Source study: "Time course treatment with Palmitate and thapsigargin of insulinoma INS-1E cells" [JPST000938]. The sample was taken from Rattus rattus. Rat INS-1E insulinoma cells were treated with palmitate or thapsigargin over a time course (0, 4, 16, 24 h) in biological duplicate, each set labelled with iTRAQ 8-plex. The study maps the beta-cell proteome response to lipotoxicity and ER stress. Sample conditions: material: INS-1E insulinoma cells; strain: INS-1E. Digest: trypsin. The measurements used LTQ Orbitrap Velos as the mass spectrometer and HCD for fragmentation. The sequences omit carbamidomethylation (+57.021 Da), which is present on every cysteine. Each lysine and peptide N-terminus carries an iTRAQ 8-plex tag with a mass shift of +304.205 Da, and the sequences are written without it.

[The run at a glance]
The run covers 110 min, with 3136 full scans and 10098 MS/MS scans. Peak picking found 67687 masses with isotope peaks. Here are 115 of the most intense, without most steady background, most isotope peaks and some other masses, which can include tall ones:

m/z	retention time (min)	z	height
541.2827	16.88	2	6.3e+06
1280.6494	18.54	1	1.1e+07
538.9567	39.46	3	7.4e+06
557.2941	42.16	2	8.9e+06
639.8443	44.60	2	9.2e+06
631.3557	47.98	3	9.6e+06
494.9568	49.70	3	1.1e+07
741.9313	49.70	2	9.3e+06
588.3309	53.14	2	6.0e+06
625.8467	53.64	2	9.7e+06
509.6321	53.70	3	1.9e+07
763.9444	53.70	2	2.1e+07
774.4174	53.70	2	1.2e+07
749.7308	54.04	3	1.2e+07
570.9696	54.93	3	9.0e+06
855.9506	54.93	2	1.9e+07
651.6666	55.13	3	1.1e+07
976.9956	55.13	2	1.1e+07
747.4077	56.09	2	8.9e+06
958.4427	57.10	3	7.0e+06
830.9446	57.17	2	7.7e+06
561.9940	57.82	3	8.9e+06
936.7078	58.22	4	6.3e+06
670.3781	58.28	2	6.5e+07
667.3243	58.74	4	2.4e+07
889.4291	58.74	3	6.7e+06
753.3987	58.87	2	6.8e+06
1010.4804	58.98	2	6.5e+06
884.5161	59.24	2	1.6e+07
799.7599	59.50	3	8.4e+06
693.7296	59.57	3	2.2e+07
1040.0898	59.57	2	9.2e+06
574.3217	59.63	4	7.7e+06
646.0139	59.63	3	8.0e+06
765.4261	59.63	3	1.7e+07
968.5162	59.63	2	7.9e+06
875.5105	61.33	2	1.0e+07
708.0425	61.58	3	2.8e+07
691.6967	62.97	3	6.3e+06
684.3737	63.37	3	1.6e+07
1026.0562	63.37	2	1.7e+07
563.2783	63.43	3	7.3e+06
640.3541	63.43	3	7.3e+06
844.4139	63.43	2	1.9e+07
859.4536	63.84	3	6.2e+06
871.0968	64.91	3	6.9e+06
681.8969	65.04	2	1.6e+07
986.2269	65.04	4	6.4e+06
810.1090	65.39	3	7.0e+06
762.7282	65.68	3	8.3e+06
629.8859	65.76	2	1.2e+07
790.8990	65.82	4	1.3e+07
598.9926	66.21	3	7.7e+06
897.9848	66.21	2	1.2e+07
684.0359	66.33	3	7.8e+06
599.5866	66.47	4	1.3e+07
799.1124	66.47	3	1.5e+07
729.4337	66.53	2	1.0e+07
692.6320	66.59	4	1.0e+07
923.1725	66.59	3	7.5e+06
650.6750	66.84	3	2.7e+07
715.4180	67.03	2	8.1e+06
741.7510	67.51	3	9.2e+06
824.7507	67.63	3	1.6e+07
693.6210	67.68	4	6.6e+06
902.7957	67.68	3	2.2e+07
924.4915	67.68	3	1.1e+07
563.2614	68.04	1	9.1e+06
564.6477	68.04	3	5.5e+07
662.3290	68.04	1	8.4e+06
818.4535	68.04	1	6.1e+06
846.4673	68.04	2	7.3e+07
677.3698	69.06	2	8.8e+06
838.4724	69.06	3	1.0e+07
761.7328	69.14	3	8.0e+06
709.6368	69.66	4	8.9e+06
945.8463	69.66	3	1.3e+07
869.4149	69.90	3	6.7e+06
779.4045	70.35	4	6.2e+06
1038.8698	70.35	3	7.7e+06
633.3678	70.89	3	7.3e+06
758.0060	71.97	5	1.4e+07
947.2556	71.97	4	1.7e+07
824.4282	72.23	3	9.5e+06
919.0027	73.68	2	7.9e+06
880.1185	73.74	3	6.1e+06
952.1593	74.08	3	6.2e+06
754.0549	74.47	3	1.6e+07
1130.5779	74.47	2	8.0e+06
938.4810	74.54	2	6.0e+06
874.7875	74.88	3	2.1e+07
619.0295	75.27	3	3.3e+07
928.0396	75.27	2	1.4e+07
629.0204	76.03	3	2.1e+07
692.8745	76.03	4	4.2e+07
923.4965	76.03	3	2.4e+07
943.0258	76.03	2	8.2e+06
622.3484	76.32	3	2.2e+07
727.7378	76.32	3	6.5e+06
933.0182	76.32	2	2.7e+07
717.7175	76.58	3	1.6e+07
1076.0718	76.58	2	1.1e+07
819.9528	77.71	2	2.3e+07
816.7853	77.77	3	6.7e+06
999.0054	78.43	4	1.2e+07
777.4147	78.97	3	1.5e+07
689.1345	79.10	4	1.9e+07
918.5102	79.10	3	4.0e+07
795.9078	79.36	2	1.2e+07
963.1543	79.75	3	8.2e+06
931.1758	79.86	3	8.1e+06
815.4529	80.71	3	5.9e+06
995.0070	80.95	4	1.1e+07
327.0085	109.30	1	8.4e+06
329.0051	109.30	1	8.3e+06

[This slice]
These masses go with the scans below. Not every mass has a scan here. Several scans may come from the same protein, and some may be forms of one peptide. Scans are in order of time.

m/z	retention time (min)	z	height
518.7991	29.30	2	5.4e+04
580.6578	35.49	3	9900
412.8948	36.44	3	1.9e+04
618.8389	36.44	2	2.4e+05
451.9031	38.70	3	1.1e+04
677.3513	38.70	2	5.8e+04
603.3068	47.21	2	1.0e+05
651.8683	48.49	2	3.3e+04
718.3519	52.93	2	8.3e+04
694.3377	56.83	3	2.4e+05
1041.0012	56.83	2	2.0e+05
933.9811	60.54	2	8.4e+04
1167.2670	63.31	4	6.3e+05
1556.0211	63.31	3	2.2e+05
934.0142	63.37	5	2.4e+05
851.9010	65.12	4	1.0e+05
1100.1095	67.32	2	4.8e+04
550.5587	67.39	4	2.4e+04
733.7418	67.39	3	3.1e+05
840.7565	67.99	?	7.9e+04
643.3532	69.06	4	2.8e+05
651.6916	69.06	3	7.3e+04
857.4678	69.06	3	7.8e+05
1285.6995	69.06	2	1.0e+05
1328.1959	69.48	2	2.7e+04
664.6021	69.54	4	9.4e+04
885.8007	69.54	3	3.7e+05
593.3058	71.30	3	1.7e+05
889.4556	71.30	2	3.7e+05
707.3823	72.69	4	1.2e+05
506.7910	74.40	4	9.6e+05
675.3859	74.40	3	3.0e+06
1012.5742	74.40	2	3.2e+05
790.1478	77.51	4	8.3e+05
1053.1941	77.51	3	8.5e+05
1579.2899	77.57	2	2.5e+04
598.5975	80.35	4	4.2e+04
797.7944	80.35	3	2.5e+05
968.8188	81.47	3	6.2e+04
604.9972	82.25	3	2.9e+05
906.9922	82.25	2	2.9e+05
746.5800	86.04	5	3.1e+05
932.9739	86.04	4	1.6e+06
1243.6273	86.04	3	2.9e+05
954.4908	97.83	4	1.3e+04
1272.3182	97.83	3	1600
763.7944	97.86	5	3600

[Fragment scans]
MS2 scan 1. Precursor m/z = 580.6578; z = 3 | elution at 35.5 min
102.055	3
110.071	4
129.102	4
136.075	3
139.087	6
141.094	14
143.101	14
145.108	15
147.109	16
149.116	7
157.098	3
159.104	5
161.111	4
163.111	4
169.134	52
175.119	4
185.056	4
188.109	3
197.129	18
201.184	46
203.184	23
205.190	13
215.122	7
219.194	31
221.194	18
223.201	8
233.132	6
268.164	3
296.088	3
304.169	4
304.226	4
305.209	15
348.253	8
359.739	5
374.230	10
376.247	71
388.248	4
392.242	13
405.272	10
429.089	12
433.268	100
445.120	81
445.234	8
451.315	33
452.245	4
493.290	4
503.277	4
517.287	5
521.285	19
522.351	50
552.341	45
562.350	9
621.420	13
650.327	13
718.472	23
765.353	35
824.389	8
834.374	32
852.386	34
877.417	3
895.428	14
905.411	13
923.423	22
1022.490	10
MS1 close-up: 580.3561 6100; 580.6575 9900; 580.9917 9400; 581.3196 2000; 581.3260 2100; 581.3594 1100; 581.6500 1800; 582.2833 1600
Ranking: {"SEEDSAVPVAK": "confident"}
Source protein: WW domain-binding protein 11 (Wbp11, Q5PQQ2, Rattus norvegicus)
Fragment annotation: y1 at 451.315; y2 at 522.351; y3 at 621.420; y4 at 718.472; y4^2 at 359.739; b1 at 392.242; b2 at 521.285; b3 at 650.327; b4 at 765.353; b5 at 852.386; b6 at 923.423; b7 at 1022.490; b2-H2O at 503.277; b5-H2O at 834.374; b6-H2O at 905.411; a2 at 493.290; a5 at 824.389; a6 at 895.428; internal AVP at 268.164; imm(E) at 102.055; cleaved tag at 305.209

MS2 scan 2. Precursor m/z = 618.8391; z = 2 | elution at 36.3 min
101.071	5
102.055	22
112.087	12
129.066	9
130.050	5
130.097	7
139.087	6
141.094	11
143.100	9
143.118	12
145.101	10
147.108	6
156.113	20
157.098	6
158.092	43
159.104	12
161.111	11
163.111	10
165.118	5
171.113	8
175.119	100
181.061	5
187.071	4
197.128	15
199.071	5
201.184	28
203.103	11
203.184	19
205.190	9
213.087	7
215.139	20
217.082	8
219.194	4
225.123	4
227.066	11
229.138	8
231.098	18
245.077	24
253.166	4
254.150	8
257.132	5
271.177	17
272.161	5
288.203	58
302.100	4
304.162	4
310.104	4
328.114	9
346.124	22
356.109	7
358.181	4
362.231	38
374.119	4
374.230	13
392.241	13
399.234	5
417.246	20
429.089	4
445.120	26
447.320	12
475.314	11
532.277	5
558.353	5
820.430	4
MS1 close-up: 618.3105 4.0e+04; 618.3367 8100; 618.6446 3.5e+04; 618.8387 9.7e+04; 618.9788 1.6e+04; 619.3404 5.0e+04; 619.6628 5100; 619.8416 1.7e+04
Ranking: {"GLTEDEIR": "confident"}
Source protein: Atypical kinase COQ8B, mitochondrial (Coq8b, Q6AY19, Rattus norvegicus)
Fragment annotation: y1 at 175.119; y2 at 288.203; y3 at 417.246; y4 at 532.277; b1 at 362.231; b2 at 475.314; b5 at 820.430; y1-NH3 at 158.092; y2-NH3 at 271.177; y3-H2O at 399.234; b3-H2O at 558.353; a2 at 447.320; internal TED-H2O at 328.114; internal TED at 346.124; internal EDE-H2O at 356.109; internal EDE at 374.119; imm(E) at 102.055; imm(R-NH3) at 112.087

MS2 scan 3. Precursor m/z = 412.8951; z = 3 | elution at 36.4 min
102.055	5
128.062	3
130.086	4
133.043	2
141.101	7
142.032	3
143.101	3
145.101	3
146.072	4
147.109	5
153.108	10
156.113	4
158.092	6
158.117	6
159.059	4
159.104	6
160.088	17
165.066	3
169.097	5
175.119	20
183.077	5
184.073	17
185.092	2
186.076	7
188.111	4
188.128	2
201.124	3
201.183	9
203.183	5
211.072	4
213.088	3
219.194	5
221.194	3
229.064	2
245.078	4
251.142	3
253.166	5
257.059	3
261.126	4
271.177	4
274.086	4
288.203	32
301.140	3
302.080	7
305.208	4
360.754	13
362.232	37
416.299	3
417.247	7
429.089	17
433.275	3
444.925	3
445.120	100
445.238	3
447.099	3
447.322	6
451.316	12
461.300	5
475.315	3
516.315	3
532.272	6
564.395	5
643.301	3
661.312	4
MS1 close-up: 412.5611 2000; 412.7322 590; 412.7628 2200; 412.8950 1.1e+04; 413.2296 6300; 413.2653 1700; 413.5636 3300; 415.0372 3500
The same neutral mass as scan 2, in a different charge state and at about the same time. Recurring here: scan 2's b1, b2, y1, y2, y3 and y4.
Ranking: {"GLTEDEIR": "confident"}
Source protein: Atypical kinase COQ8B, mitochondrial (Coq8b, Q6AY19, Rattus norvegicus)
Fragment annotation: y1 at 175.119; y2 at 288.203; y3 at 417.247; y4 at 532.272; y5 at 661.312; b1 at 362.232; b2 at 475.315; y1-NH3 at 158.092; y2-NH3 at 271.177; y5-H2O at 643.301; a2 at 447.322; imm(E) at 102.055; cleaved tag at 305.208

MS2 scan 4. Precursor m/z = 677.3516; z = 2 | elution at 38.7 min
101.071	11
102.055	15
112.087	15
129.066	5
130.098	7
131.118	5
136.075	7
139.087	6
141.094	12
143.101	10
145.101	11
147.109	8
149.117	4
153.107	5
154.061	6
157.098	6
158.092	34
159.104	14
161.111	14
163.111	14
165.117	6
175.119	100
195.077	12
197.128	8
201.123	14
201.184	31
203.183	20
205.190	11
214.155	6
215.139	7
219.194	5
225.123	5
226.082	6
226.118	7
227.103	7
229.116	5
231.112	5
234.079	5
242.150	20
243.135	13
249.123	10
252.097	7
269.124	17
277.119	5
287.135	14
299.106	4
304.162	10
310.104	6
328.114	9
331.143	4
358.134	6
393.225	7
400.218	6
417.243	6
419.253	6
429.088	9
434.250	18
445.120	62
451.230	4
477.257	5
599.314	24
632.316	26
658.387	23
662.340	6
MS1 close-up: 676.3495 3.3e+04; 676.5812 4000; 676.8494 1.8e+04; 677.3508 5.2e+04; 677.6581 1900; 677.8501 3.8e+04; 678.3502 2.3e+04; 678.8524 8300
Ranking: {"EM[+15.9949]DLQIER": "confident"}
Source protein: Protein phosphatase 1H (Ppm1h, Q5M821, Rattus norvegicus)
Fragment annotation: y1 at 175.119; y2 at 304.162; y3 at 417.243; y5 at 658.387; b1 at 434.250; y1-NH3 at 158.092; y2-NH3 at 287.135; y3-NH3 at 400.218; b3-CH4SO at 632.316; imm(Q) at 101.071; imm(E) at 102.055; imm(R-NH3) at 112.087

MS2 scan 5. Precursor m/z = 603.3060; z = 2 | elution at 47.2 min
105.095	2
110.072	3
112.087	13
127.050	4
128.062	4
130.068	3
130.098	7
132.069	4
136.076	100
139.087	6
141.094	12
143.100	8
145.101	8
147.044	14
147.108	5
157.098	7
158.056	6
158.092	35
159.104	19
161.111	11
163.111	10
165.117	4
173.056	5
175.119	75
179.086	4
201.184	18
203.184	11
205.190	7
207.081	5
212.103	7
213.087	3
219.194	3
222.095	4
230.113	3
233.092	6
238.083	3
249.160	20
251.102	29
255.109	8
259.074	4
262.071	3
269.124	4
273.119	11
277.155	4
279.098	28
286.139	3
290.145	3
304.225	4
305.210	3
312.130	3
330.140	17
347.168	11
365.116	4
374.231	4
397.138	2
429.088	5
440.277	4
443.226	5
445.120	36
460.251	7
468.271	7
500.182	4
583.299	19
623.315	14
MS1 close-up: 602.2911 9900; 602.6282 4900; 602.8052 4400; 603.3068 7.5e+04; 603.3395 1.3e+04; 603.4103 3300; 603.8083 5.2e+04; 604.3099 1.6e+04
Ranking: {"YDYLGDR": "confident"}
Source protein: Pleckstrin homology domain containing A6 (Plekha6, A0A8I6AI30, Rattus norvegicus)
Fragment annotation: y1 at 175.119; y2 at 290.145; y3 at 347.168; y4 at 460.251; y5 at 623.315; b1 at 468.271; b2 at 583.299; y1-NH3 at 158.092; y2-NH3 at 273.119; y3-NH3 at 330.140; y4-NH3 at 443.226; a1 at 440.277; internal GD at 173.056; internal YL-CO at 249.160; internal DY-CO at 251.102; internal YL at 277.155; internal DY at 279.098; internal LGD at 286.139; imm(R-NH3) at 112.087; imm(Y) at 136.076; cleaved tag at 305.210

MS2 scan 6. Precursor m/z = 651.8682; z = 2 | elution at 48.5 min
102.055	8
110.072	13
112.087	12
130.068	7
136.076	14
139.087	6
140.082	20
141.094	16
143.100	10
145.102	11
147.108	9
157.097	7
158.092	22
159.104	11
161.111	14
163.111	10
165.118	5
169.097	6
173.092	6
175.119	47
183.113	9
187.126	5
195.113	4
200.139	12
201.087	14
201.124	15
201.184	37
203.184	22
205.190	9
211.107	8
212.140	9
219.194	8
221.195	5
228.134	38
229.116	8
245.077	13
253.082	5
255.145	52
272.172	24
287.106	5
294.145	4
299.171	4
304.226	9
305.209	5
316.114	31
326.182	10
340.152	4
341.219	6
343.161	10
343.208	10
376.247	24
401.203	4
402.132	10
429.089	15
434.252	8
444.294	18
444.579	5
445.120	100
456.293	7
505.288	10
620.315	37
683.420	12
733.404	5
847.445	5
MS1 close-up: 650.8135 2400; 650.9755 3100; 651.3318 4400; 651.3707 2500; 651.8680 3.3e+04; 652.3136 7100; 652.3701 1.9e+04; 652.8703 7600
Ranking: {"AEDLNIAPR": "confident"}
Source protein: RCG60860 (Ado, A6JKV8, Rattus norvegicus)
Fragment annotation: y1 at 175.119; y2 at 272.172; y3 at 343.208; y4 at 456.293; y6 at 683.420; b1 at 376.247; b2 at 505.288; b3 at 620.315; b4 at 733.404; b5 at 847.445; y1-NH3 at 158.092; y2-NH3 at 255.145; y3-NH3 at 326.182; internal NIA at 299.171; internal LNI at 341.219; internal DLN at 343.161; imm(E) at 102.055; imm(R-NH3) at 112.087; cleaved tag at 305.209

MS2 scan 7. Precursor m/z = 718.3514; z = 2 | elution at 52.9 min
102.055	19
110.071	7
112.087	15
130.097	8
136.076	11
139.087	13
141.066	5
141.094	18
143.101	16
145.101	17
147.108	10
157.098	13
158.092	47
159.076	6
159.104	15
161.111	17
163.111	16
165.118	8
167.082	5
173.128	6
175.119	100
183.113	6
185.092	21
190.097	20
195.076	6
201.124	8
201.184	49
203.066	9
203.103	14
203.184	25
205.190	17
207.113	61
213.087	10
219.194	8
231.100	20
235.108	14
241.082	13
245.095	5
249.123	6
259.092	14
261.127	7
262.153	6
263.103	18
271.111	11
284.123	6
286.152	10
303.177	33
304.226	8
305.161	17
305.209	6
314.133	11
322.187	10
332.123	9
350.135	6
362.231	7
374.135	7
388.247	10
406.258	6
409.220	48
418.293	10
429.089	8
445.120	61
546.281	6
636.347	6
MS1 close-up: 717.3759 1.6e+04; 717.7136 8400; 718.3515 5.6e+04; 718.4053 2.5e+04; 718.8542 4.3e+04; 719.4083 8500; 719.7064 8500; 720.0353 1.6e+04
Ranking: {"TTEEFDSFR": "confident"}
Source protein: Guided entry of tail-anchored proteins factor CAMLG (Camlg, Q6DGG9, Rattus norvegicus)
Fragment annotation: y1 at 175.119; y2 at 322.187; y3 at 409.220; b1 at 406.258; b3 at 636.347; y1-NH3 at 158.092; y2-NH3 at 305.161; internal FDS-H2O at 332.123; internal FDS at 350.135; imm(E) at 102.055; imm(R-NH3) at 112.087; cleaved tag at 305.209

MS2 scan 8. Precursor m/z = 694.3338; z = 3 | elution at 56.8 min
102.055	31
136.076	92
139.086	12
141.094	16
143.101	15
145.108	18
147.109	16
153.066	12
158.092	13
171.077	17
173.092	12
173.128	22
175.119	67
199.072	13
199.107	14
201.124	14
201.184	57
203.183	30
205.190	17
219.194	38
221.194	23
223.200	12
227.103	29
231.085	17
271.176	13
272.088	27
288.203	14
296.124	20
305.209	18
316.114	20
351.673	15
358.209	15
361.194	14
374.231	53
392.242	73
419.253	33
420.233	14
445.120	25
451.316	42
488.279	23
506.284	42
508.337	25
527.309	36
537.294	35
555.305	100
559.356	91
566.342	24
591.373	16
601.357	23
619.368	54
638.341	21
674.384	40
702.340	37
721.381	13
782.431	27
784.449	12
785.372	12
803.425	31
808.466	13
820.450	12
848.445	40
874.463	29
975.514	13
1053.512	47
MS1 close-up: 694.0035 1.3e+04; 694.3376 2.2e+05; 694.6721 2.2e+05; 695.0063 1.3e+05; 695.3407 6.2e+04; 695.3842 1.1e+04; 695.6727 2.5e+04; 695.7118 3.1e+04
Ranking: {"SYM[+15.9949]TESSTAEDALSIR": "fairly confident"}
Source protein: NHS like 3 (Nhsl3, A0A8I6B5N9, Rattus norvegicus)
Fragment annotation: y1 at 175.119; y2 at 288.203; y5 at 559.356; y6 at 674.384; y7 at 803.425; y8 at 874.463; y9 at 975.514; b1 at 392.242; b2 at 555.305; b3 at 702.340; y1-NH3 at 158.092; y2-NH3 at 271.176; y3-NH3 at 358.209; b2-H2O at 537.294; b3-CH4SO at 638.341; a2 at 527.309; internal AED at 316.114; imm(E) at 102.055; imm(Y) at 136.076; cleaved tag at 305.209

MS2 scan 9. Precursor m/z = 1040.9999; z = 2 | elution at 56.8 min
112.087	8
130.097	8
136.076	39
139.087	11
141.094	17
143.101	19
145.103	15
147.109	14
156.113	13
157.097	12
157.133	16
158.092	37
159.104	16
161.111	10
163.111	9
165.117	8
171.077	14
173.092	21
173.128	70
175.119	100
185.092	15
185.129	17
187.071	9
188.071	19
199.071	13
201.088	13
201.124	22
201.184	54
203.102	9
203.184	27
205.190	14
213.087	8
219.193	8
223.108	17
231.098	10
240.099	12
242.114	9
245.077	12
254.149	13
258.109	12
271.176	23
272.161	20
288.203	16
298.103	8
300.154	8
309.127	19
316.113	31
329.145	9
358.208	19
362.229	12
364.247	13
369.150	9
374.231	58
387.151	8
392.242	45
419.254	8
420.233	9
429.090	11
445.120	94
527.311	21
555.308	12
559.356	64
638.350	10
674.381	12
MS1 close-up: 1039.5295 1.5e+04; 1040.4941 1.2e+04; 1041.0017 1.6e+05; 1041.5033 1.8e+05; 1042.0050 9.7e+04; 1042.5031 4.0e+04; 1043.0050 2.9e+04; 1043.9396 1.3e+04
The same neutral mass as scan 8, at another charge and at about the same time. Shared peaks include that scan's b1, b2, y1, y2, y5 and y6.
Ranking: {"SYM[+15.9949]TESSTAEDALSIR": "fairly confident"}
Source protein: NHS like 3 (Nhsl3, A0A8I6B5N9, Rattus norvegicus)
Fragment annotation: y1 at 175.119; y2 at 288.203; y5 at 559.356; y6 at 674.381; b1 at 392.242; b2 at 555.308; y1-NH3 at 158.092; y2-NH3 at 271.176; y3-NH3 at 358.208; b3-CH4SO at 638.350; a1 at 364.247; a2 at 527.311; internal ALS-H2O at 254.149; internal ALS at 272.161; internal AED-H2O at 298.103; internal DAL at 300.154; internal AED at 316.113; internal AEDA at 387.151; imm(R-NH3) at 112.087; imm(Y) at 136.076

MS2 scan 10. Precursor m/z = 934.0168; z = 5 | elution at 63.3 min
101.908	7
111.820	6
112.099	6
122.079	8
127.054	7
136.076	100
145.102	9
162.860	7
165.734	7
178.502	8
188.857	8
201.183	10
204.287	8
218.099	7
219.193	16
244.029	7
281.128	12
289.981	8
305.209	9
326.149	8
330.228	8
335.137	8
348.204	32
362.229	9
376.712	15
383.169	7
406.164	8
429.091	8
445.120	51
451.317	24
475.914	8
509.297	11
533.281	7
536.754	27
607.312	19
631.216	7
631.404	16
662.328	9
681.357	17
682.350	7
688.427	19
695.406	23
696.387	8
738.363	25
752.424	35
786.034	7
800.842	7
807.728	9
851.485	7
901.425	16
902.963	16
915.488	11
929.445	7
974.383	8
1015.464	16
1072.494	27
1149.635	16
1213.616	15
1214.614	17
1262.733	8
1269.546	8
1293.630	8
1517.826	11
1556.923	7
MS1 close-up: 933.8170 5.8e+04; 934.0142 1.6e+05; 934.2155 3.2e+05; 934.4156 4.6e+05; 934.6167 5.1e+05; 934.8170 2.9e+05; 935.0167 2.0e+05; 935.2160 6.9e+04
Ranking: {"GFGDGYNGYGGGPGGNYGSGNYNDFGNYNQQPSNYGPM[+15.9949]K": "fairly confident"}
Source protein: a variant or close relative of Heterogeneous nuclear ribonucleoproteins A2/B1 (Hnrnpa2b1, A7VJC2, Rattus norvegicus)
Fragment annotation: y1 at 451.317; y3 at 695.406; y3^2 at 348.204; y4 at 752.424; y4^2 at 376.712; y5 at 915.488; y8 at 1213.616; y8^2 at 607.312; b1 at 362.229; b2 at 509.297; b4 at 681.357; b5 at 738.363; b6 at 901.425; b7 at 1015.464; b8 at 1072.494; y3-CH4SO at 631.404; y4-CH4SO at 688.427; y5-CH4SO at 851.485; y9-H2O^2 at 662.328; internal PGGN at 326.149; internal GYN at 335.137; internal YNQ at 406.164; imm(Y) at 136.076; cleaved tag at 305.209; b4 M+1 at 682.350; y8 M+1 at 1214.614

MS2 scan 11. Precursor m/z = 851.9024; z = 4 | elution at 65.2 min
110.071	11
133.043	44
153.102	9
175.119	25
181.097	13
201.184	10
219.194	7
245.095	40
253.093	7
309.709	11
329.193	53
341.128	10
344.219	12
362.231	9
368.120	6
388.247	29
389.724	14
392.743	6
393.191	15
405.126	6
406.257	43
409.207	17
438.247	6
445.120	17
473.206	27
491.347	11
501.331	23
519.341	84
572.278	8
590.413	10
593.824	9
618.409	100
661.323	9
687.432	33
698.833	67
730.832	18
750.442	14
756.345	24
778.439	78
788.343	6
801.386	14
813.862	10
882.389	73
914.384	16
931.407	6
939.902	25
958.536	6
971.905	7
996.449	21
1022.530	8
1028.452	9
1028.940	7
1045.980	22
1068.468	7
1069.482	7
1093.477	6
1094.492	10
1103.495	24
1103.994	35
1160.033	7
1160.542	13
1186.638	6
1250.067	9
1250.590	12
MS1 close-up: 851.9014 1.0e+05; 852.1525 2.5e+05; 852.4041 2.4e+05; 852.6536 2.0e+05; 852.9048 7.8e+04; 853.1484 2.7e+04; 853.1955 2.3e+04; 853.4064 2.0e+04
Ranking: {"TIVCPM[+15.9949]IDVIDHDDFRYETQAGDAM[+15.9949]R": "fairly confident"}
Source protein: Polypeptide N-acetylgalactosaminyltransferase 10 (Galnt10, Q925R7, Rattus norvegicus)
Fragment annotation: y1 at 175.119; y3 at 393.191; y12^2 at 730.832; y13^2 at 788.343; y15^2 at 914.384; y16^2 at 971.905; y17^2 at 1028.452; b1 at 406.257; b2 at 519.341; b3 at 618.409; b4 at 778.439; b6 at 1022.530; y3-CH4SO at 329.193; y6-CH4SO at 572.278; y8-CH4SO at 801.386; y10-CH4SO at 1093.477; y12-CH4SO^2 at 698.833; y13-CH4SO^2 at 756.345; y15-CH4SO^2 at 882.389; y16-CH4SO^2 at 939.902; y17-CH4SO^2 at 996.449; b2-H2O at 501.331; b6-CH4SO at 958.536; b8-CH4SO at 1186.638; a2 at 491.347; a3 at 590.413; a4 at 750.442; internal DHD at 368.120; internal CPM[+15.9949] at 405.126; internal PM[+15.9949]ID at 473.206; imm(H) at 110.071; imm(C(cam)) at 133.043; y17^2 M+1 at 1028.940

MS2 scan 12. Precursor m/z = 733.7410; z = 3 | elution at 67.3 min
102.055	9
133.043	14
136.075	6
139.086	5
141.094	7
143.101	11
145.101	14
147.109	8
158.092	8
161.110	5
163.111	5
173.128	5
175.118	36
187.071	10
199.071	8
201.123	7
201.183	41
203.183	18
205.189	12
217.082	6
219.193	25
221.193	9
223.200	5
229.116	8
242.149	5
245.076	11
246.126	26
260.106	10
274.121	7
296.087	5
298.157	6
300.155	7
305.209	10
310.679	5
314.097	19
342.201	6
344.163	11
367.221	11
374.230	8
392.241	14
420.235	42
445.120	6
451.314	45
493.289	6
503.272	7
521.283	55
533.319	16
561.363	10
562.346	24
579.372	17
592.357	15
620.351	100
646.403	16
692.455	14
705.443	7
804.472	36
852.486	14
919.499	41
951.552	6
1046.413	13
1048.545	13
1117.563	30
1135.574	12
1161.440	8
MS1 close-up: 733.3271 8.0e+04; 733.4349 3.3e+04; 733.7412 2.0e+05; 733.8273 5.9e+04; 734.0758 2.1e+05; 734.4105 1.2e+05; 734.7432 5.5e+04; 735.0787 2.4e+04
Ranking: {"SEVLADESIVCLQK": "confident"}
Source protein: Protein regulator of cytokinesis 1 (Prc1, A0A8I6APJ5, Rattus norvegicus)
Fragment annotation: y1 at 451.314; y2 at 579.372; y3 at 692.455; y4 at 852.486; y5 at 951.552; b1 at 392.241; b2 at 521.283; b3 at 620.351; b5 at 804.472; b6 at 919.499; b7 at 1048.545; b8 at 1135.574; y2-H2O at 561.363; y2-NH3 at 562.346; b2-H2O at 503.272; b8-H2O at 1117.563; a2 at 493.289; a3 at 592.357; internal SI-CO at 173.128; internal AD at 187.071; internal ES-H2O at 199.071; internal SI at 201.123; internal ES at 217.082; internal EV at 229.116; internal LQ at 242.149; internal DE at 245.076; internal CL-CO at 246.126; internal VC at 260.106; internal CL at 274.121; internal LAD at 300.155; internal EVL at 342.201; imm(E) at 102.055; imm(C(cam)) at 133.043; cleaved tag at 305.209

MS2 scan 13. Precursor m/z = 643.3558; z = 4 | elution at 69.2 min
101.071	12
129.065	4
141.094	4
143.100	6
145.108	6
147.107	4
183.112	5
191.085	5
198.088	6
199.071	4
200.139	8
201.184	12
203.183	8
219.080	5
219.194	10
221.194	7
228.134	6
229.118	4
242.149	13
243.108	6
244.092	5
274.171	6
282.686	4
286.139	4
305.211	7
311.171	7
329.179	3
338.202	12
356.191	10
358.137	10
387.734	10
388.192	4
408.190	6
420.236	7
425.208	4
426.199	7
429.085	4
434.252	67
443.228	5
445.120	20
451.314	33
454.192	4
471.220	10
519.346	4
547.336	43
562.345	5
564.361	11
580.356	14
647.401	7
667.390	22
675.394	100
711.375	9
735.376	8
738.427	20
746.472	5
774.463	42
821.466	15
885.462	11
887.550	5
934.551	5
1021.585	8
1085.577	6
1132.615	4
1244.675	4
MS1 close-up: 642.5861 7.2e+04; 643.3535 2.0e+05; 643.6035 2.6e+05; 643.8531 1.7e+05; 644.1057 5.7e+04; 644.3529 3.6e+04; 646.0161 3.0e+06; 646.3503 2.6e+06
Ranking: {"ELQVLDGANIQSIM[+15.9949]ASEK": "confident"}
Source protein: Exocyst complex component 1 (Exoc1, A0A8I5ZLJ5, Rattus norvegicus)
Fragment annotation: y1 at 451.314; y2 at 580.356; y3 at 667.390; y4 at 738.427; y5 at 885.462; y7 at 1085.577; b1 at 434.252; b2 at 547.336; b3 at 675.394; b4 at 774.463; b5 at 887.550; b9 at 1244.675; y2-H2O at 562.345; y5-CH4SO at 821.466; y6-CH4SO at 934.551; y7-CH4SO at 1021.585; a2 at 519.346; a3 at 647.401; a4 at 746.472; internal GA at 129.065; internal M[+15.9949]A-CO at 191.085; internal QV-CO at 200.139; internal M[+15.9949]A at 219.080; internal QV at 228.134; internal LD at 229.118; internal LQ at 242.149; internal GAN at 243.108; internal DGA at 244.092; internal LDG at 286.139; internal IQS-H2O at 311.171; internal IQS at 329.179; internal NIQ at 356.191; internal DGAN at 358.137; internal NIQS at 443.228; imm(Q) at 101.071; cleaved tag at 305.211

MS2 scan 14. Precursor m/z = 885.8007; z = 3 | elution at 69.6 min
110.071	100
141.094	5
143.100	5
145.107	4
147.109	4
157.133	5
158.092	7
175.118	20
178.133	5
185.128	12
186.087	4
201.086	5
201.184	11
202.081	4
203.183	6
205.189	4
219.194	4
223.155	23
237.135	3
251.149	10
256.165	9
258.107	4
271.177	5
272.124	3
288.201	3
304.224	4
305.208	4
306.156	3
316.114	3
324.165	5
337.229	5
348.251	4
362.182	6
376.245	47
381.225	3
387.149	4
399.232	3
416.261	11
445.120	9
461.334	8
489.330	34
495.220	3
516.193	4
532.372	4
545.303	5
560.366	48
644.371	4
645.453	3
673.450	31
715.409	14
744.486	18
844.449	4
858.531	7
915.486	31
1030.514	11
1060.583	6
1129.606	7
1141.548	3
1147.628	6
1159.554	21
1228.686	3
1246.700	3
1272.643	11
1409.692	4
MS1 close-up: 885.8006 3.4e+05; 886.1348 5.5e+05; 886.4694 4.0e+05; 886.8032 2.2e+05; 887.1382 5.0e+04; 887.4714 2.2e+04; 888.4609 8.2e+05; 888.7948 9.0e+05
Ranking: {"ALALANSDSVHIEDAEAVEQLR": "confident"}
Source protein: Estrogen related receptor, alpha (Esrra, A0A8L2QFH5, Rattus norvegicus)
Fragment annotation: y1 at 175.118; y2 at 288.201; y3 at 416.261; y4 at 545.303; y5 at 644.371; y6 at 715.409; y7 at 844.449; y8 at 915.486; y9 at 1030.514; y10 at 1159.554; y11 at 1272.643; y12 at 1409.692; b1 at 376.245; b2 at 489.330; b3 at 560.366; b4 at 673.450; b5 at 744.486; b6 at 858.531; b8 at 1060.583; b9 at 1147.628; b10 at 1246.700; y1-NH3 at 158.092; y2-NH3 at 271.177; y3-NH3 at 399.232; y10-H2O at 1141.548; b9-H2O at 1129.606; b10-H2O at 1228.686; a1 at 348.251; a2 at 461.334; a3 at 532.372; a4 at 645.453; internal LA-CO at 157.133; internal LA at 185.128; internal AN at 186.087; internal AE at 201.086; internal NS at 202.081; internal HI-CO at 223.155; internal VH at 237.135; internal HI at 251.149; internal ALA at 256.165; internal EQ at 258.107; internal AEA at 272.124; internal SVH-H2O at 306.156; internal EDA at 316.114; internal SVH at 324.165; internal DAEA at 387.149; internal HIED at 495.220; imm(H) at 110.071; cleaved tag at 305.208

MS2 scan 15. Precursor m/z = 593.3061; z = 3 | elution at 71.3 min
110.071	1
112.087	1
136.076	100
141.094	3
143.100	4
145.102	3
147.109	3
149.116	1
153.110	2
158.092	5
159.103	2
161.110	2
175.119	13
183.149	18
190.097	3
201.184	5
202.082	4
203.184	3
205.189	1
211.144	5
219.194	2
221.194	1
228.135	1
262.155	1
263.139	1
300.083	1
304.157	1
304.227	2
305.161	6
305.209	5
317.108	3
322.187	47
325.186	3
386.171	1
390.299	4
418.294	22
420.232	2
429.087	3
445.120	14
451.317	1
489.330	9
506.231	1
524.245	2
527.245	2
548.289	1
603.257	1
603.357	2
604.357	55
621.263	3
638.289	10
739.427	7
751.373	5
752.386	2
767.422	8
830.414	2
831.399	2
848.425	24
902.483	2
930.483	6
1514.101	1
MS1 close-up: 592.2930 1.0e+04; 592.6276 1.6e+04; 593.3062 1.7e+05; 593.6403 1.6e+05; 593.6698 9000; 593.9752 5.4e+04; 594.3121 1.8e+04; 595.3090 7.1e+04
Ranking: {"LADYYPINSDFR": "confident"}
Source protein: Electrogenic sodium bicarbonate cotransporter 1 (Slc4a4, Q9JI66, Rattus norvegicus)
Fragment annotation: y1 at 175.119; y2 at 322.187; y4 at 524.245; y5 at 638.289; y6 at 751.373; y7 at 848.425; b1 at 418.294; b2 at 489.330; b3 at 604.357; b4 at 767.422; b5 at 930.483; y1-NH3 at 158.092; y2-NH3 at 305.161; y4-H2O at 506.231; y5-NH3 at 621.263; y7-H2O at 830.414; y7-NH3 at 831.399; a1 at 390.299; a4 at 739.427; a5 at 902.483; internal PI-CO at 183.149; internal NS at 202.082; internal PI at 211.144; internal IN at 228.135; internal NSD at 317.108; internal PIN at 325.186; internal PINSD at 527.245; imm(R-NH3) at 112.087; imm(Y) at 136.076; cleaved tag at 305.209; y6 M+1 at 752.386

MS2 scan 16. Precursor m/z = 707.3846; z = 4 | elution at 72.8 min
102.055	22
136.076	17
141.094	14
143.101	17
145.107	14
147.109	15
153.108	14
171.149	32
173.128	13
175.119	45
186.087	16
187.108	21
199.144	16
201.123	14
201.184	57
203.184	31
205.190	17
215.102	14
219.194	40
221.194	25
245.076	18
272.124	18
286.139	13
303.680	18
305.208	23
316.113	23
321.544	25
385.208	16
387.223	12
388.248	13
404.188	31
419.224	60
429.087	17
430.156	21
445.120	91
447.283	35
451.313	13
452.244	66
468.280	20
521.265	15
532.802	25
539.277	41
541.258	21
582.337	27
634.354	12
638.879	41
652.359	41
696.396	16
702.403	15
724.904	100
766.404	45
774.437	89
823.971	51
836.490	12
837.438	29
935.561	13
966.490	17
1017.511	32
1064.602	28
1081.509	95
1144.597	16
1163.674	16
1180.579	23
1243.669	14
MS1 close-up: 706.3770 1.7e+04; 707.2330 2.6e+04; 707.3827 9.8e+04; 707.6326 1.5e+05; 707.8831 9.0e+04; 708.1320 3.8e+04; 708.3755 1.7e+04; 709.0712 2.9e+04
Ranking: {"M[+15.9949]SINAEDVVVGDLVEVKGGDR": "confident"}
Source protein: Sodium/potassium-transporting ATPase subunit alpha-1 (Atp1a1, P06685, Rattus norvegicus)
Fragment annotation: y1 at 175.119; y4 at 404.188; y5 at 836.490; y6 at 935.561; y6^2 at 468.280; y7 at 1064.602; y7^2 at 532.802; y8 at 1163.674; y8^2 at 582.337; y9^2 at 638.879; y10^2 at 696.396; y11^2 at 724.904; y12^2 at 774.437; y13^2 at 823.971; b1 at 452.244; b2 at 539.277; b3 at 652.359; b4 at 766.404; b5 at 837.438; b6 at 966.490; b7 at 1081.509; b8 at 1180.579; b2-H2O at 521.265; b3-H2O at 634.354; b4-CH4SO at 702.403; b7-CH4SO at 1017.511; internal VV-CO at 171.149; internal SI-CO at 173.128; internal NA at 186.087; internal DV-CO at 187.108; internal VV at 199.144; internal SI at 201.123; internal DV at 215.102; internal ED at 245.076; internal VGD at 272.124; internal GDL at 286.139; internal AED at 316.113; internal VGDL at 385.208; internal NAED at 430.156; imm(E) at 102.055; cleaved tag at 305.208

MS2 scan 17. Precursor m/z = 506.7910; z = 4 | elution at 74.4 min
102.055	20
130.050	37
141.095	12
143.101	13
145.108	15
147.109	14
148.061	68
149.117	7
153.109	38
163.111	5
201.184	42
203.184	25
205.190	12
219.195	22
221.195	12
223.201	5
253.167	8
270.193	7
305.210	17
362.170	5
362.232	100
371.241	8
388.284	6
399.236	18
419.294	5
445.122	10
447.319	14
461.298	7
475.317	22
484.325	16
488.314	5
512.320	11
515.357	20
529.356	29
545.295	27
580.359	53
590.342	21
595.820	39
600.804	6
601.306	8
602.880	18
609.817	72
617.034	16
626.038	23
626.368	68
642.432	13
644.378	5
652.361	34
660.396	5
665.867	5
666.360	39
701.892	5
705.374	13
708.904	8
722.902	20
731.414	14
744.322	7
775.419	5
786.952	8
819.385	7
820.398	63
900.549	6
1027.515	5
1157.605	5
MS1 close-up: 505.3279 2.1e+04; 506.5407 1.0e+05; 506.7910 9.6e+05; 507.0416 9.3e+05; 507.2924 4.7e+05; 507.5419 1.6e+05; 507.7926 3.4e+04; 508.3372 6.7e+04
Ranking: {"GLDDDLRELLKE": "confident"}
Source protein: Serine/threonine-protein phosphatase CPPED1 (Cpped1, Q66H71, Rattus norvegicus)
Fragment annotation: y1 at 148.061; y2 at 580.359; y7^2 at 602.880; y8^2 at 660.396; y10^2 at 775.419; b1 at 362.232; b2 at 475.317; b3 at 590.342; b4 at 705.374; b5 at 820.398; b7^2 at 545.295; b8^2 at 609.817; b9^2 at 666.360; b10^2 at 722.902; b11^3 at 626.368; y1-H2O at 130.050; y9-H2O^2 at 708.904; b8-H2O^2 at 600.804; b8-NH3^2 at 601.306; a2 at 447.319; internal LR at 270.193; internal LRE at 399.236; internal LREL at 512.320; imm(E) at 102.055; cleaved tag at 305.210

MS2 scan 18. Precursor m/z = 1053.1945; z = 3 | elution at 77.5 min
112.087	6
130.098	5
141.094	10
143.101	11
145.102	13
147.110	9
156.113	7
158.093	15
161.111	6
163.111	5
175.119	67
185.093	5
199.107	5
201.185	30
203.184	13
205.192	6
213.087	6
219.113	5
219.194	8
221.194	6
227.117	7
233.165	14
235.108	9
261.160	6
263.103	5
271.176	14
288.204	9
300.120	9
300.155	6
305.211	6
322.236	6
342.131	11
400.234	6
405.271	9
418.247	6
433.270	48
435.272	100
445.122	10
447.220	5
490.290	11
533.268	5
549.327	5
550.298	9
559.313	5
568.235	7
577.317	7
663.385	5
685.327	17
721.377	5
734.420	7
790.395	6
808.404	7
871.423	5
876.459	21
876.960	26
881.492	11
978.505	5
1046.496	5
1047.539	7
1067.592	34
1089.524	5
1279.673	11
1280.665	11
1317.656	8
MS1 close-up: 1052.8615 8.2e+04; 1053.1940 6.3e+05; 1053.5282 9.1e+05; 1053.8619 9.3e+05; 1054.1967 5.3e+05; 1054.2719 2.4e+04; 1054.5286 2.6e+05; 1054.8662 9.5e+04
Ranking: {"QGSSGSLGSPEDSRGTAPDSVFALDFLR": "confident"}
Source protein: Surfeit 6 (Surf6, Q5BJZ4, Rattus norvegicus)
Fragment annotation: y1 at 175.119; y2 at 288.204; y3 at 435.272; y4 at 550.298; y5 at 663.385; y6 at 734.420; y7 at 881.492; y9 at 1067.592; y11 at 1279.673; y16^2 at 876.459; b1 at 433.270; b2 at 490.290; b3 at 577.317; b5 at 721.377; b6 at 808.404; b8 at 978.505; b20^2 at 1089.524; y1-NH3 at 158.093; y2-NH3 at 271.176; y3-NH3 at 418.247; y4-NH3 at 533.268; b3-H2O at 559.313; b6-H2O at 790.395; a1 at 405.271; a3 at 549.327; prec-NH3^3 at 1047.539; internal SP at 185.093; internal PD at 213.087; internal FA at 219.113; internal FL-CO at 233.165; internal DF-CO at 235.108; internal FL at 261.160; internal DF at 263.103; internal PDS at 300.120; internal ALD at 300.155; internal PED at 342.131; internal FALD at 447.220; imm(R-NH3) at 112.087; cleaved tag at 305.211; y16^2 M+1 at 876.960; y11 M+1 at 1280.665

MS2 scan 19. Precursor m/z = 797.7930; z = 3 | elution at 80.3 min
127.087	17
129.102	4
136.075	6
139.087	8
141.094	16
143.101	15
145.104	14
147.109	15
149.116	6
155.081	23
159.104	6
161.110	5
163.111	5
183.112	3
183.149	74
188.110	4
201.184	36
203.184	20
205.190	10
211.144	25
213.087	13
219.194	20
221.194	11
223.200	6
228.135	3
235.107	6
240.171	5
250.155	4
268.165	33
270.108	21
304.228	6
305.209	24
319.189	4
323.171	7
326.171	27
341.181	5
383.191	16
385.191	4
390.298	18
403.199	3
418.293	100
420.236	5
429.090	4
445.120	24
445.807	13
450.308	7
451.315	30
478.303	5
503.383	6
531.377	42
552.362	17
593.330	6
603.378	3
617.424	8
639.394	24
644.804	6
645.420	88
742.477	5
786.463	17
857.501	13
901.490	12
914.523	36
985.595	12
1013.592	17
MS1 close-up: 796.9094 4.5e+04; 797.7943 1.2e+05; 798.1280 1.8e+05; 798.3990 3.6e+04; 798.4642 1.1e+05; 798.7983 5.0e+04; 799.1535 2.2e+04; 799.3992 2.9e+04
Ranking: {"ILNPDGVPLGPLDFSTK": "confident"}
Source protein: non-specific serine/threonine protein kinase (Vrk2, A0ABK0LBP5, Rattus norvegicus)
Fragment annotation: y1 at 451.315; y2 at 552.362; y3 at 639.394; y4 at 786.463; y5 at 901.490; b1 at 418.293; b2 at 531.377; b3 at 645.420; b4 at 742.477; b5 at 857.501; b6 at 914.523; b7 at 1013.592; a1 at 390.298; a2 at 503.383; a3 at 617.424; a7 at 985.595; internal GP-CO at 127.087; internal GP at 155.081; internal PL-CO at 183.149; internal PL at 211.144; internal PD at 213.087; internal LN at 228.135; internal FS at 235.107; internal PLG at 268.165; internal PDG at 270.108; internal PLD at 326.171; internal GPLD at 383.191; internal PLGPL at 478.303; internal PLGPLD at 593.330; cleaved tag at 305.209

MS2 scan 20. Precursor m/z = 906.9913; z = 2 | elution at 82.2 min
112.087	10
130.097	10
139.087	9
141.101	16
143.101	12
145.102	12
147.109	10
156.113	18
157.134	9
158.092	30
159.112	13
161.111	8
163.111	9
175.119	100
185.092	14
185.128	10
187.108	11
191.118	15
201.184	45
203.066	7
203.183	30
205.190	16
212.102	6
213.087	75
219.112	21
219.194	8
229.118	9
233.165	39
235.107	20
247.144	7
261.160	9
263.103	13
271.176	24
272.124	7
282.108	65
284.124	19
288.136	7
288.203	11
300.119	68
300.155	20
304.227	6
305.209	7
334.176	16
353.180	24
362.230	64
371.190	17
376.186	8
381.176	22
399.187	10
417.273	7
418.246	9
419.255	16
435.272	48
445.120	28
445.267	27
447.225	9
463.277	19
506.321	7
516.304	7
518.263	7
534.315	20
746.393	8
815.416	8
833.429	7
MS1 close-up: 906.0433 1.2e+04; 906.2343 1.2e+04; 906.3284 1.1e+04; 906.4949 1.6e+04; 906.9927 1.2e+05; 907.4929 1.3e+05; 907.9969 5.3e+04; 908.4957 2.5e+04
Relative to scan 18, the neutral mass is about 1344.59 Da lighter. The peaks in common include that scan's y1, y2 and y3.
Ranking: {"GTAPDSVFALDFLR": "confident"}
Source protein: Surfeit 6 (Surf6, Q5BJZ4, Rattus norvegicus)
Fragment annotation: y1 at 175.119; y2 at 288.203; y3 at 435.272; b1 at 362.230; b2 at 463.277; b3 at 534.315; b5 at 746.393; b6 at 833.429; y1-NH3 at 158.092; y2-NH3 at 271.176; y3-NH3 at 418.246; b2-H2O at 445.267; b3-H2O at 516.304; b6-H2O at 815.416; a3 at 506.321; internal PDS-H2O at 282.108; internal APD at 284.124; internal PDS at 300.119; internal ALD at 300.155; internal SVF at 334.176; internal LDF at 376.186; internal PDSV at 399.187; internal FALD at 447.225; imm(R-NH3) at 112.087; cleaved tag at 305.209

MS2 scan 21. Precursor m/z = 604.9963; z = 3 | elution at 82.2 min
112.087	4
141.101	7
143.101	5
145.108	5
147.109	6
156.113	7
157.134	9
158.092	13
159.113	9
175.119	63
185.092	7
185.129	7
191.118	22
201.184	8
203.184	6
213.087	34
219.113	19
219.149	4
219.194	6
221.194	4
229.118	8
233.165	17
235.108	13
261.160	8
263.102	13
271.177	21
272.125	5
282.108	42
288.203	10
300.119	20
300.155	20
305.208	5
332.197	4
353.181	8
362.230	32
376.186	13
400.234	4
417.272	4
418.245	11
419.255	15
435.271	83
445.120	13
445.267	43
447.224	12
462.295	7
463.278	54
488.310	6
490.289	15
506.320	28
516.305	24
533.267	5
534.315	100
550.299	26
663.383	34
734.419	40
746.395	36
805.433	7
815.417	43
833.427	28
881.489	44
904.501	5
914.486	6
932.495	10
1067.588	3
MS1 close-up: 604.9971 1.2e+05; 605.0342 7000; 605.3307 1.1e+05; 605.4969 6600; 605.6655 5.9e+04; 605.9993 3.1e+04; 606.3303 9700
Same neutral mass as scan 20, in a different charge state and at about the same time. Shared peaks include that scan's b1, b2, b3, b5, b6, y1, y2 and y3.
Ranking: {"GTAPDSVFALDFLR": "confident"}
Source protein: Surfeit 6 (Surf6, Q5BJZ4, Rattus norvegicus)
Fragment annotation: y1 at 175.119; y2 at 288.203; y3 at 435.271; y4 at 550.299; y5 at 663.383; y5^2 at 332.197; y6 at 734.419; y7 at 881.489; y9 at 1067.588; b1 at 362.230; b2 at 463.278; b3 at 534.315; b5 at 746.395; b6 at 833.427; b7 at 932.495; y1-NH3 at 158.092; y2-NH3 at 271.177; y3-NH3 at 418.245; y4-NH3 at 533.267; b2-H2O at 445.267; b3-H2O at 516.305; b6-H2O at 815.417; b7-H2O at 914.486; a3 at 506.320; a6 at 805.433; a7 at 904.501; internal AL-CO at 157.134; internal PD-CO at 185.092; internal AL at 185.129; internal FA-CO at 191.118; internal PD at 213.087; internal FA at 219.113; internal LD at 229.118; internal FL-CO at 233.165; internal DF-CO at 235.108; internal FL at 261.160; internal DF at 263.102; internal PDS-H2O at 282.108; internal PDS at 300.119; internal ALD at 300.155; internal LDF at 376.186; internal FALD at 447.224; imm(R-NH3) at 112.087; cleaved tag at 305.208

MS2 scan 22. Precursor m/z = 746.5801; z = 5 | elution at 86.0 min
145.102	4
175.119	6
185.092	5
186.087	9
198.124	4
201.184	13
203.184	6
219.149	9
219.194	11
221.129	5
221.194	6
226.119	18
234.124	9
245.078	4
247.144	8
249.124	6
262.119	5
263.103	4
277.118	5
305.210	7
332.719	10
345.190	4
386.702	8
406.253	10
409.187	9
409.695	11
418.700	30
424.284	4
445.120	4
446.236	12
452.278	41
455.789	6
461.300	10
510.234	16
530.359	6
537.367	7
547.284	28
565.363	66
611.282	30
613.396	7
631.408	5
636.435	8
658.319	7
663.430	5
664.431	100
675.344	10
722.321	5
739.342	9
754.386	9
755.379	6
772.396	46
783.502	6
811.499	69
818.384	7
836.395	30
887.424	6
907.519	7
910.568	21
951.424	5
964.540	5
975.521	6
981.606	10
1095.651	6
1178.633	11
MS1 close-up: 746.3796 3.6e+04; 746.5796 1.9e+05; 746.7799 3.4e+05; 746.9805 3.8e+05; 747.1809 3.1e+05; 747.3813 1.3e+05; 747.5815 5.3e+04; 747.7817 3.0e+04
Ranking: {"FLVFVANFDENDPKTFEGVDPQTTSM[+15.9949]R": "confident"}
Source protein: Rab GDP dissociation inhibitor alpha (Gdi1, P50398, Rattus norvegicus)
Fragment annotation: y1 at 175.119; y3 at 409.187; y4 at 510.234; y5 at 611.282; y6 at 739.342; y7 at 836.395; y7^2 at 418.700; y8 at 951.424; b1 at 452.278; b2 at 565.363; b3 at 664.431; b4 at 811.499; b5 at 910.568; b6 at 981.606; b7 at 1095.651; y3-CH4SO at 345.190; y4-CH4SO at 446.236; y5-CH4SO at 547.284; y6-CH4SO at 675.344; y6-NH3 at 722.321; y7-CH4SO at 772.396; y7-H2O at 818.384; y7-CH4SO^2 at 386.702; y7-H2O^2 at 409.695; y8-CH4SO at 887.424; a1 at 424.284; a2 at 537.367; a3 at 636.435; a4 at 783.502; internal AN at 186.087; internal PQ-CO at 198.124; internal VF-CO at 219.149; internal TF-CO at 221.129; internal PQ at 226.119; internal NF-CO at 234.124; internal DE at 245.078; internal VF at 247.144; internal TF at 249.124; internal NF at 262.119; internal FD at 263.103; internal FE at 277.118; internal PK at 530.359; internal PKT-H2O at 613.396; internal PKT at 631.408; internal PKTFE at 907.519; internal PKTFEG at 964.540; cleaved tag at 305.210

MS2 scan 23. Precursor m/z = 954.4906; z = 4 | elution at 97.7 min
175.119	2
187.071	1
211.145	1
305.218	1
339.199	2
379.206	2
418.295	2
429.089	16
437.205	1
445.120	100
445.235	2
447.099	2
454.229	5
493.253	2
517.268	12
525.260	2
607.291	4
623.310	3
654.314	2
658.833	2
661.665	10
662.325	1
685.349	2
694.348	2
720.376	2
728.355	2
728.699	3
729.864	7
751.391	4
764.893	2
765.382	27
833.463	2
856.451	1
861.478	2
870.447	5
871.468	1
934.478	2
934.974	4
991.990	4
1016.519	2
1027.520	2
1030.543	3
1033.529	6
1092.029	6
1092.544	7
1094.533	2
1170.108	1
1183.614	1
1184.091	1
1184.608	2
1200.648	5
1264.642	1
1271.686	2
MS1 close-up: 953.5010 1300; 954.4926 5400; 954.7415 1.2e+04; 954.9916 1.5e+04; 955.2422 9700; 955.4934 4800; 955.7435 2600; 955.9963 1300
Ranking: {"RREDGDPDAAAAPLQDAELALAGINM[+15.9949]LLNNGFR": "confident"}
Source protein: Tetratricopeptide repeat domain 39C (Ttc39c, A0A0G2JXC8, Rattus norvegicus)
Fragment annotation: y1 at 175.119; y3 at 379.206; y4 at 493.253; y5 at 607.291; y6 at 720.376; y7 at 833.463; y9 at 1094.533; y11 at 1264.642; b4 at 861.478; b6 at 1033.529; b6^2 at 517.268; b8^2 at 623.310; b9^2 at 658.833; b10^2 at 694.348; b11^2 at 729.864; b12^2 at 765.382; b14^2 at 870.447; b15^2 at 934.478; b16^2 at 991.990; b16^3 at 661.665; b17^2 at 1027.520; b17^3 at 685.349; b18^2 at 1092.029; b18^3 at 728.355; b20^2 at 1184.091; y9-CH4SO at 1030.543; y11-CH4SO at 1200.648; y12-CH4SO at 1271.686; y22-H2O^2 at 1170.108; b6-NH3 at 1016.519; internal DA at 187.071; internal PL at 211.145; internal PLQ at 339.199; internal PLQD at 454.229; internal PLQDA at 525.260; internal PLQDAE at 654.314; b18^3 M+1 at 728.699; b15^2 M+1 at 934.974; b18^2 M+1 at 1092.544; b20^2 M+1 at 1184.608

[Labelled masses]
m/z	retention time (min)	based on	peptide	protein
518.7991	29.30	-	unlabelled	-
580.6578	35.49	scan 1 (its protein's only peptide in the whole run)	SEEDSAVPVAK	Wbp11 (rests on one peptide)
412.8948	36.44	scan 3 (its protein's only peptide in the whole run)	GLTEDEIR	Coq8b (rests on one peptide)
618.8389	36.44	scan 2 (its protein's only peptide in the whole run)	GLTEDEIR	Coq8b (rests on one peptide)
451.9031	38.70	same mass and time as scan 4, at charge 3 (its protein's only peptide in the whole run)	EM[+15.9949]DLQIER	Ppm1h (rests on one peptide)
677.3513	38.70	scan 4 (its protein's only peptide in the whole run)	EM[+15.9949]DLQIER	Ppm1h (rests on one peptide)
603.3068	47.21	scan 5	YDYLGDR	Plekha6
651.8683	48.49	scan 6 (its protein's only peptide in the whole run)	AEDLNIAPR	Ado (rests on one peptide)
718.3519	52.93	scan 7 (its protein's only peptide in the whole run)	TTEEFDSFR	Camlg (rests on one peptide)
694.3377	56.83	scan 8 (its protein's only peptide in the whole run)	SYM[+15.9949]TESSTAEDALSIR	Nhsl3 (rests on one peptide)
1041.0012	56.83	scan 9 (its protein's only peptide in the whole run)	SYM[+15.9949]TESSTAEDALSIR	Nhsl3 (rests on one peptide)
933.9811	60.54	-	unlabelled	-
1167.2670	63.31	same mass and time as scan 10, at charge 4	GFGDGYNGYGGGPGGNYGSGNYNDFGNYNQQPSNYGPM[+15.9949]K	a variant or close relative of Hnrnpa2b1
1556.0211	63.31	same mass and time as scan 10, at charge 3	GFGDGYNGYGGGPGGNYGSGNYNDFGNYNQQPSNYGPM[+15.9949]K	a variant or close relative of Hnrnpa2b1
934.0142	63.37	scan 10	GFGDGYNGYGGGPGGNYGSGNYNDFGNYNQQPSNYGPM[+15.9949]K	a variant or close relative of Hnrnpa2b1
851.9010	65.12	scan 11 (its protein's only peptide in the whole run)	TIVCPM[+15.9949]IDVIDHDDFRYETQAGDAM[+15.9949]R	Galnt10 (rests on one peptide)
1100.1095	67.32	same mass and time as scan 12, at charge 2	SEVLADESIVCLQK	Prc1
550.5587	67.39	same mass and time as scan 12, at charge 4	SEVLADESIVCLQK	Prc1
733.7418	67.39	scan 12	SEVLADESIVCLQK	Prc1
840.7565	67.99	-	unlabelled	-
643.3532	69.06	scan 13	ELQVLDGANIQSIM[+15.9949]ASEK	Exoc1
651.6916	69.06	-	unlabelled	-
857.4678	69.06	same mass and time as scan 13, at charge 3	ELQVLDGANIQSIM[+15.9949]ASEK	Exoc1
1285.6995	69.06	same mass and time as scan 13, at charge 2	ELQVLDGANIQSIM[+15.9949]ASEK	Exoc1
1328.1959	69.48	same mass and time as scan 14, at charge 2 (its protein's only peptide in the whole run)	ALALANSDSVHIEDAEAVEQLR	Esrra (rests on one peptide)
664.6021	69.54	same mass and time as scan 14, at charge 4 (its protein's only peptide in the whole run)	ALALANSDSVHIEDAEAVEQLR	Esrra (rests on one peptide)
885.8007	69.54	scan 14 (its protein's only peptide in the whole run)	ALALANSDSVHIEDAEAVEQLR	Esrra (rests on one peptide)
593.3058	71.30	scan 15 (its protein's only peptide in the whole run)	LADYYPINSDFR	Slc4a4 (rests on one peptide)
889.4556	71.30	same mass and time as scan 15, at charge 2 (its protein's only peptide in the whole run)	LADYYPINSDFR	Slc4a4 (rests on one peptide)
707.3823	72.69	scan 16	M[+15.9949]SINAEDVVVGDLVEVKGGDR	Atp1a1
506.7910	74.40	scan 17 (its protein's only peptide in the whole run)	GLDDDLRELLKE	Cpped1 (rests on one peptide)
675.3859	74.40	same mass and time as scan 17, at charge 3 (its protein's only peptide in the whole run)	GLDDDLRELLKE	Cpped1 (rests on one peptide)
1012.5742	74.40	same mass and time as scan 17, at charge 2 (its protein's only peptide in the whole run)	GLDDDLRELLKE	Cpped1 (rests on one peptide)
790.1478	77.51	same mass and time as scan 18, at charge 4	QGSSGSLGSPEDSRGTAPDSVFALDFLR	Surf6
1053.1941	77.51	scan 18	QGSSGSLGSPEDSRGTAPDSVFALDFLR	Surf6
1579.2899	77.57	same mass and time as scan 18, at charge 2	QGSSGSLGSPEDSRGTAPDSVFALDFLR	Surf6
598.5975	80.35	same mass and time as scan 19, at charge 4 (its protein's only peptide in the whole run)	ILNPDGVPLGPLDFSTK	Vrk2 (rests on one peptide)
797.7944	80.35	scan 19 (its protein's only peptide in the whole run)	ILNPDGVPLGPLDFSTK	Vrk2 (rests on one peptide)
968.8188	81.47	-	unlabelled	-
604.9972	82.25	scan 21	GTAPDSVFALDFLR	Surf6
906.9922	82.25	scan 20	GTAPDSVFALDFLR	Surf6
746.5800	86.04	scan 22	FLVFVANFDENDPKTFEGVDPQTTSM[+15.9949]R	Gdi1
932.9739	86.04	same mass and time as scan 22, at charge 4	FLVFVANFDENDPKTFEGVDPQTTSM[+15.9949]R	Gdi1
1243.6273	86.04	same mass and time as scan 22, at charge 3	FLVFVANFDENDPKTFEGVDPQTTSM[+15.9949]R	Gdi1
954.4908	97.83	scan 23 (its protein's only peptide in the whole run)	RREDGDPDAAAAPLQDAELALAGINM[+15.9949]LLNNGFR	Ttc39c (rests on one peptide)
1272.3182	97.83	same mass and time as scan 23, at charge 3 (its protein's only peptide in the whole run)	RREDGDPDAAAAPLQDAELALAGINM[+15.9949]LLNNGFR	Ttc39c (rests on one peptide)
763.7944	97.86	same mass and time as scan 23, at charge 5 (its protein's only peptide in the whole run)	RREDGDPDAAAAPLQDAELALAGINM[+15.9949]LLNNGFR	Ttc39c (rests on one peptide)

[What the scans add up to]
- Scans 18, 20 and 21: 2 peptides of Surfeit 6 (Surf6, Q5BJZ4, Rattus norvegicus). These scans cover residues 88-115 of its 354 residues.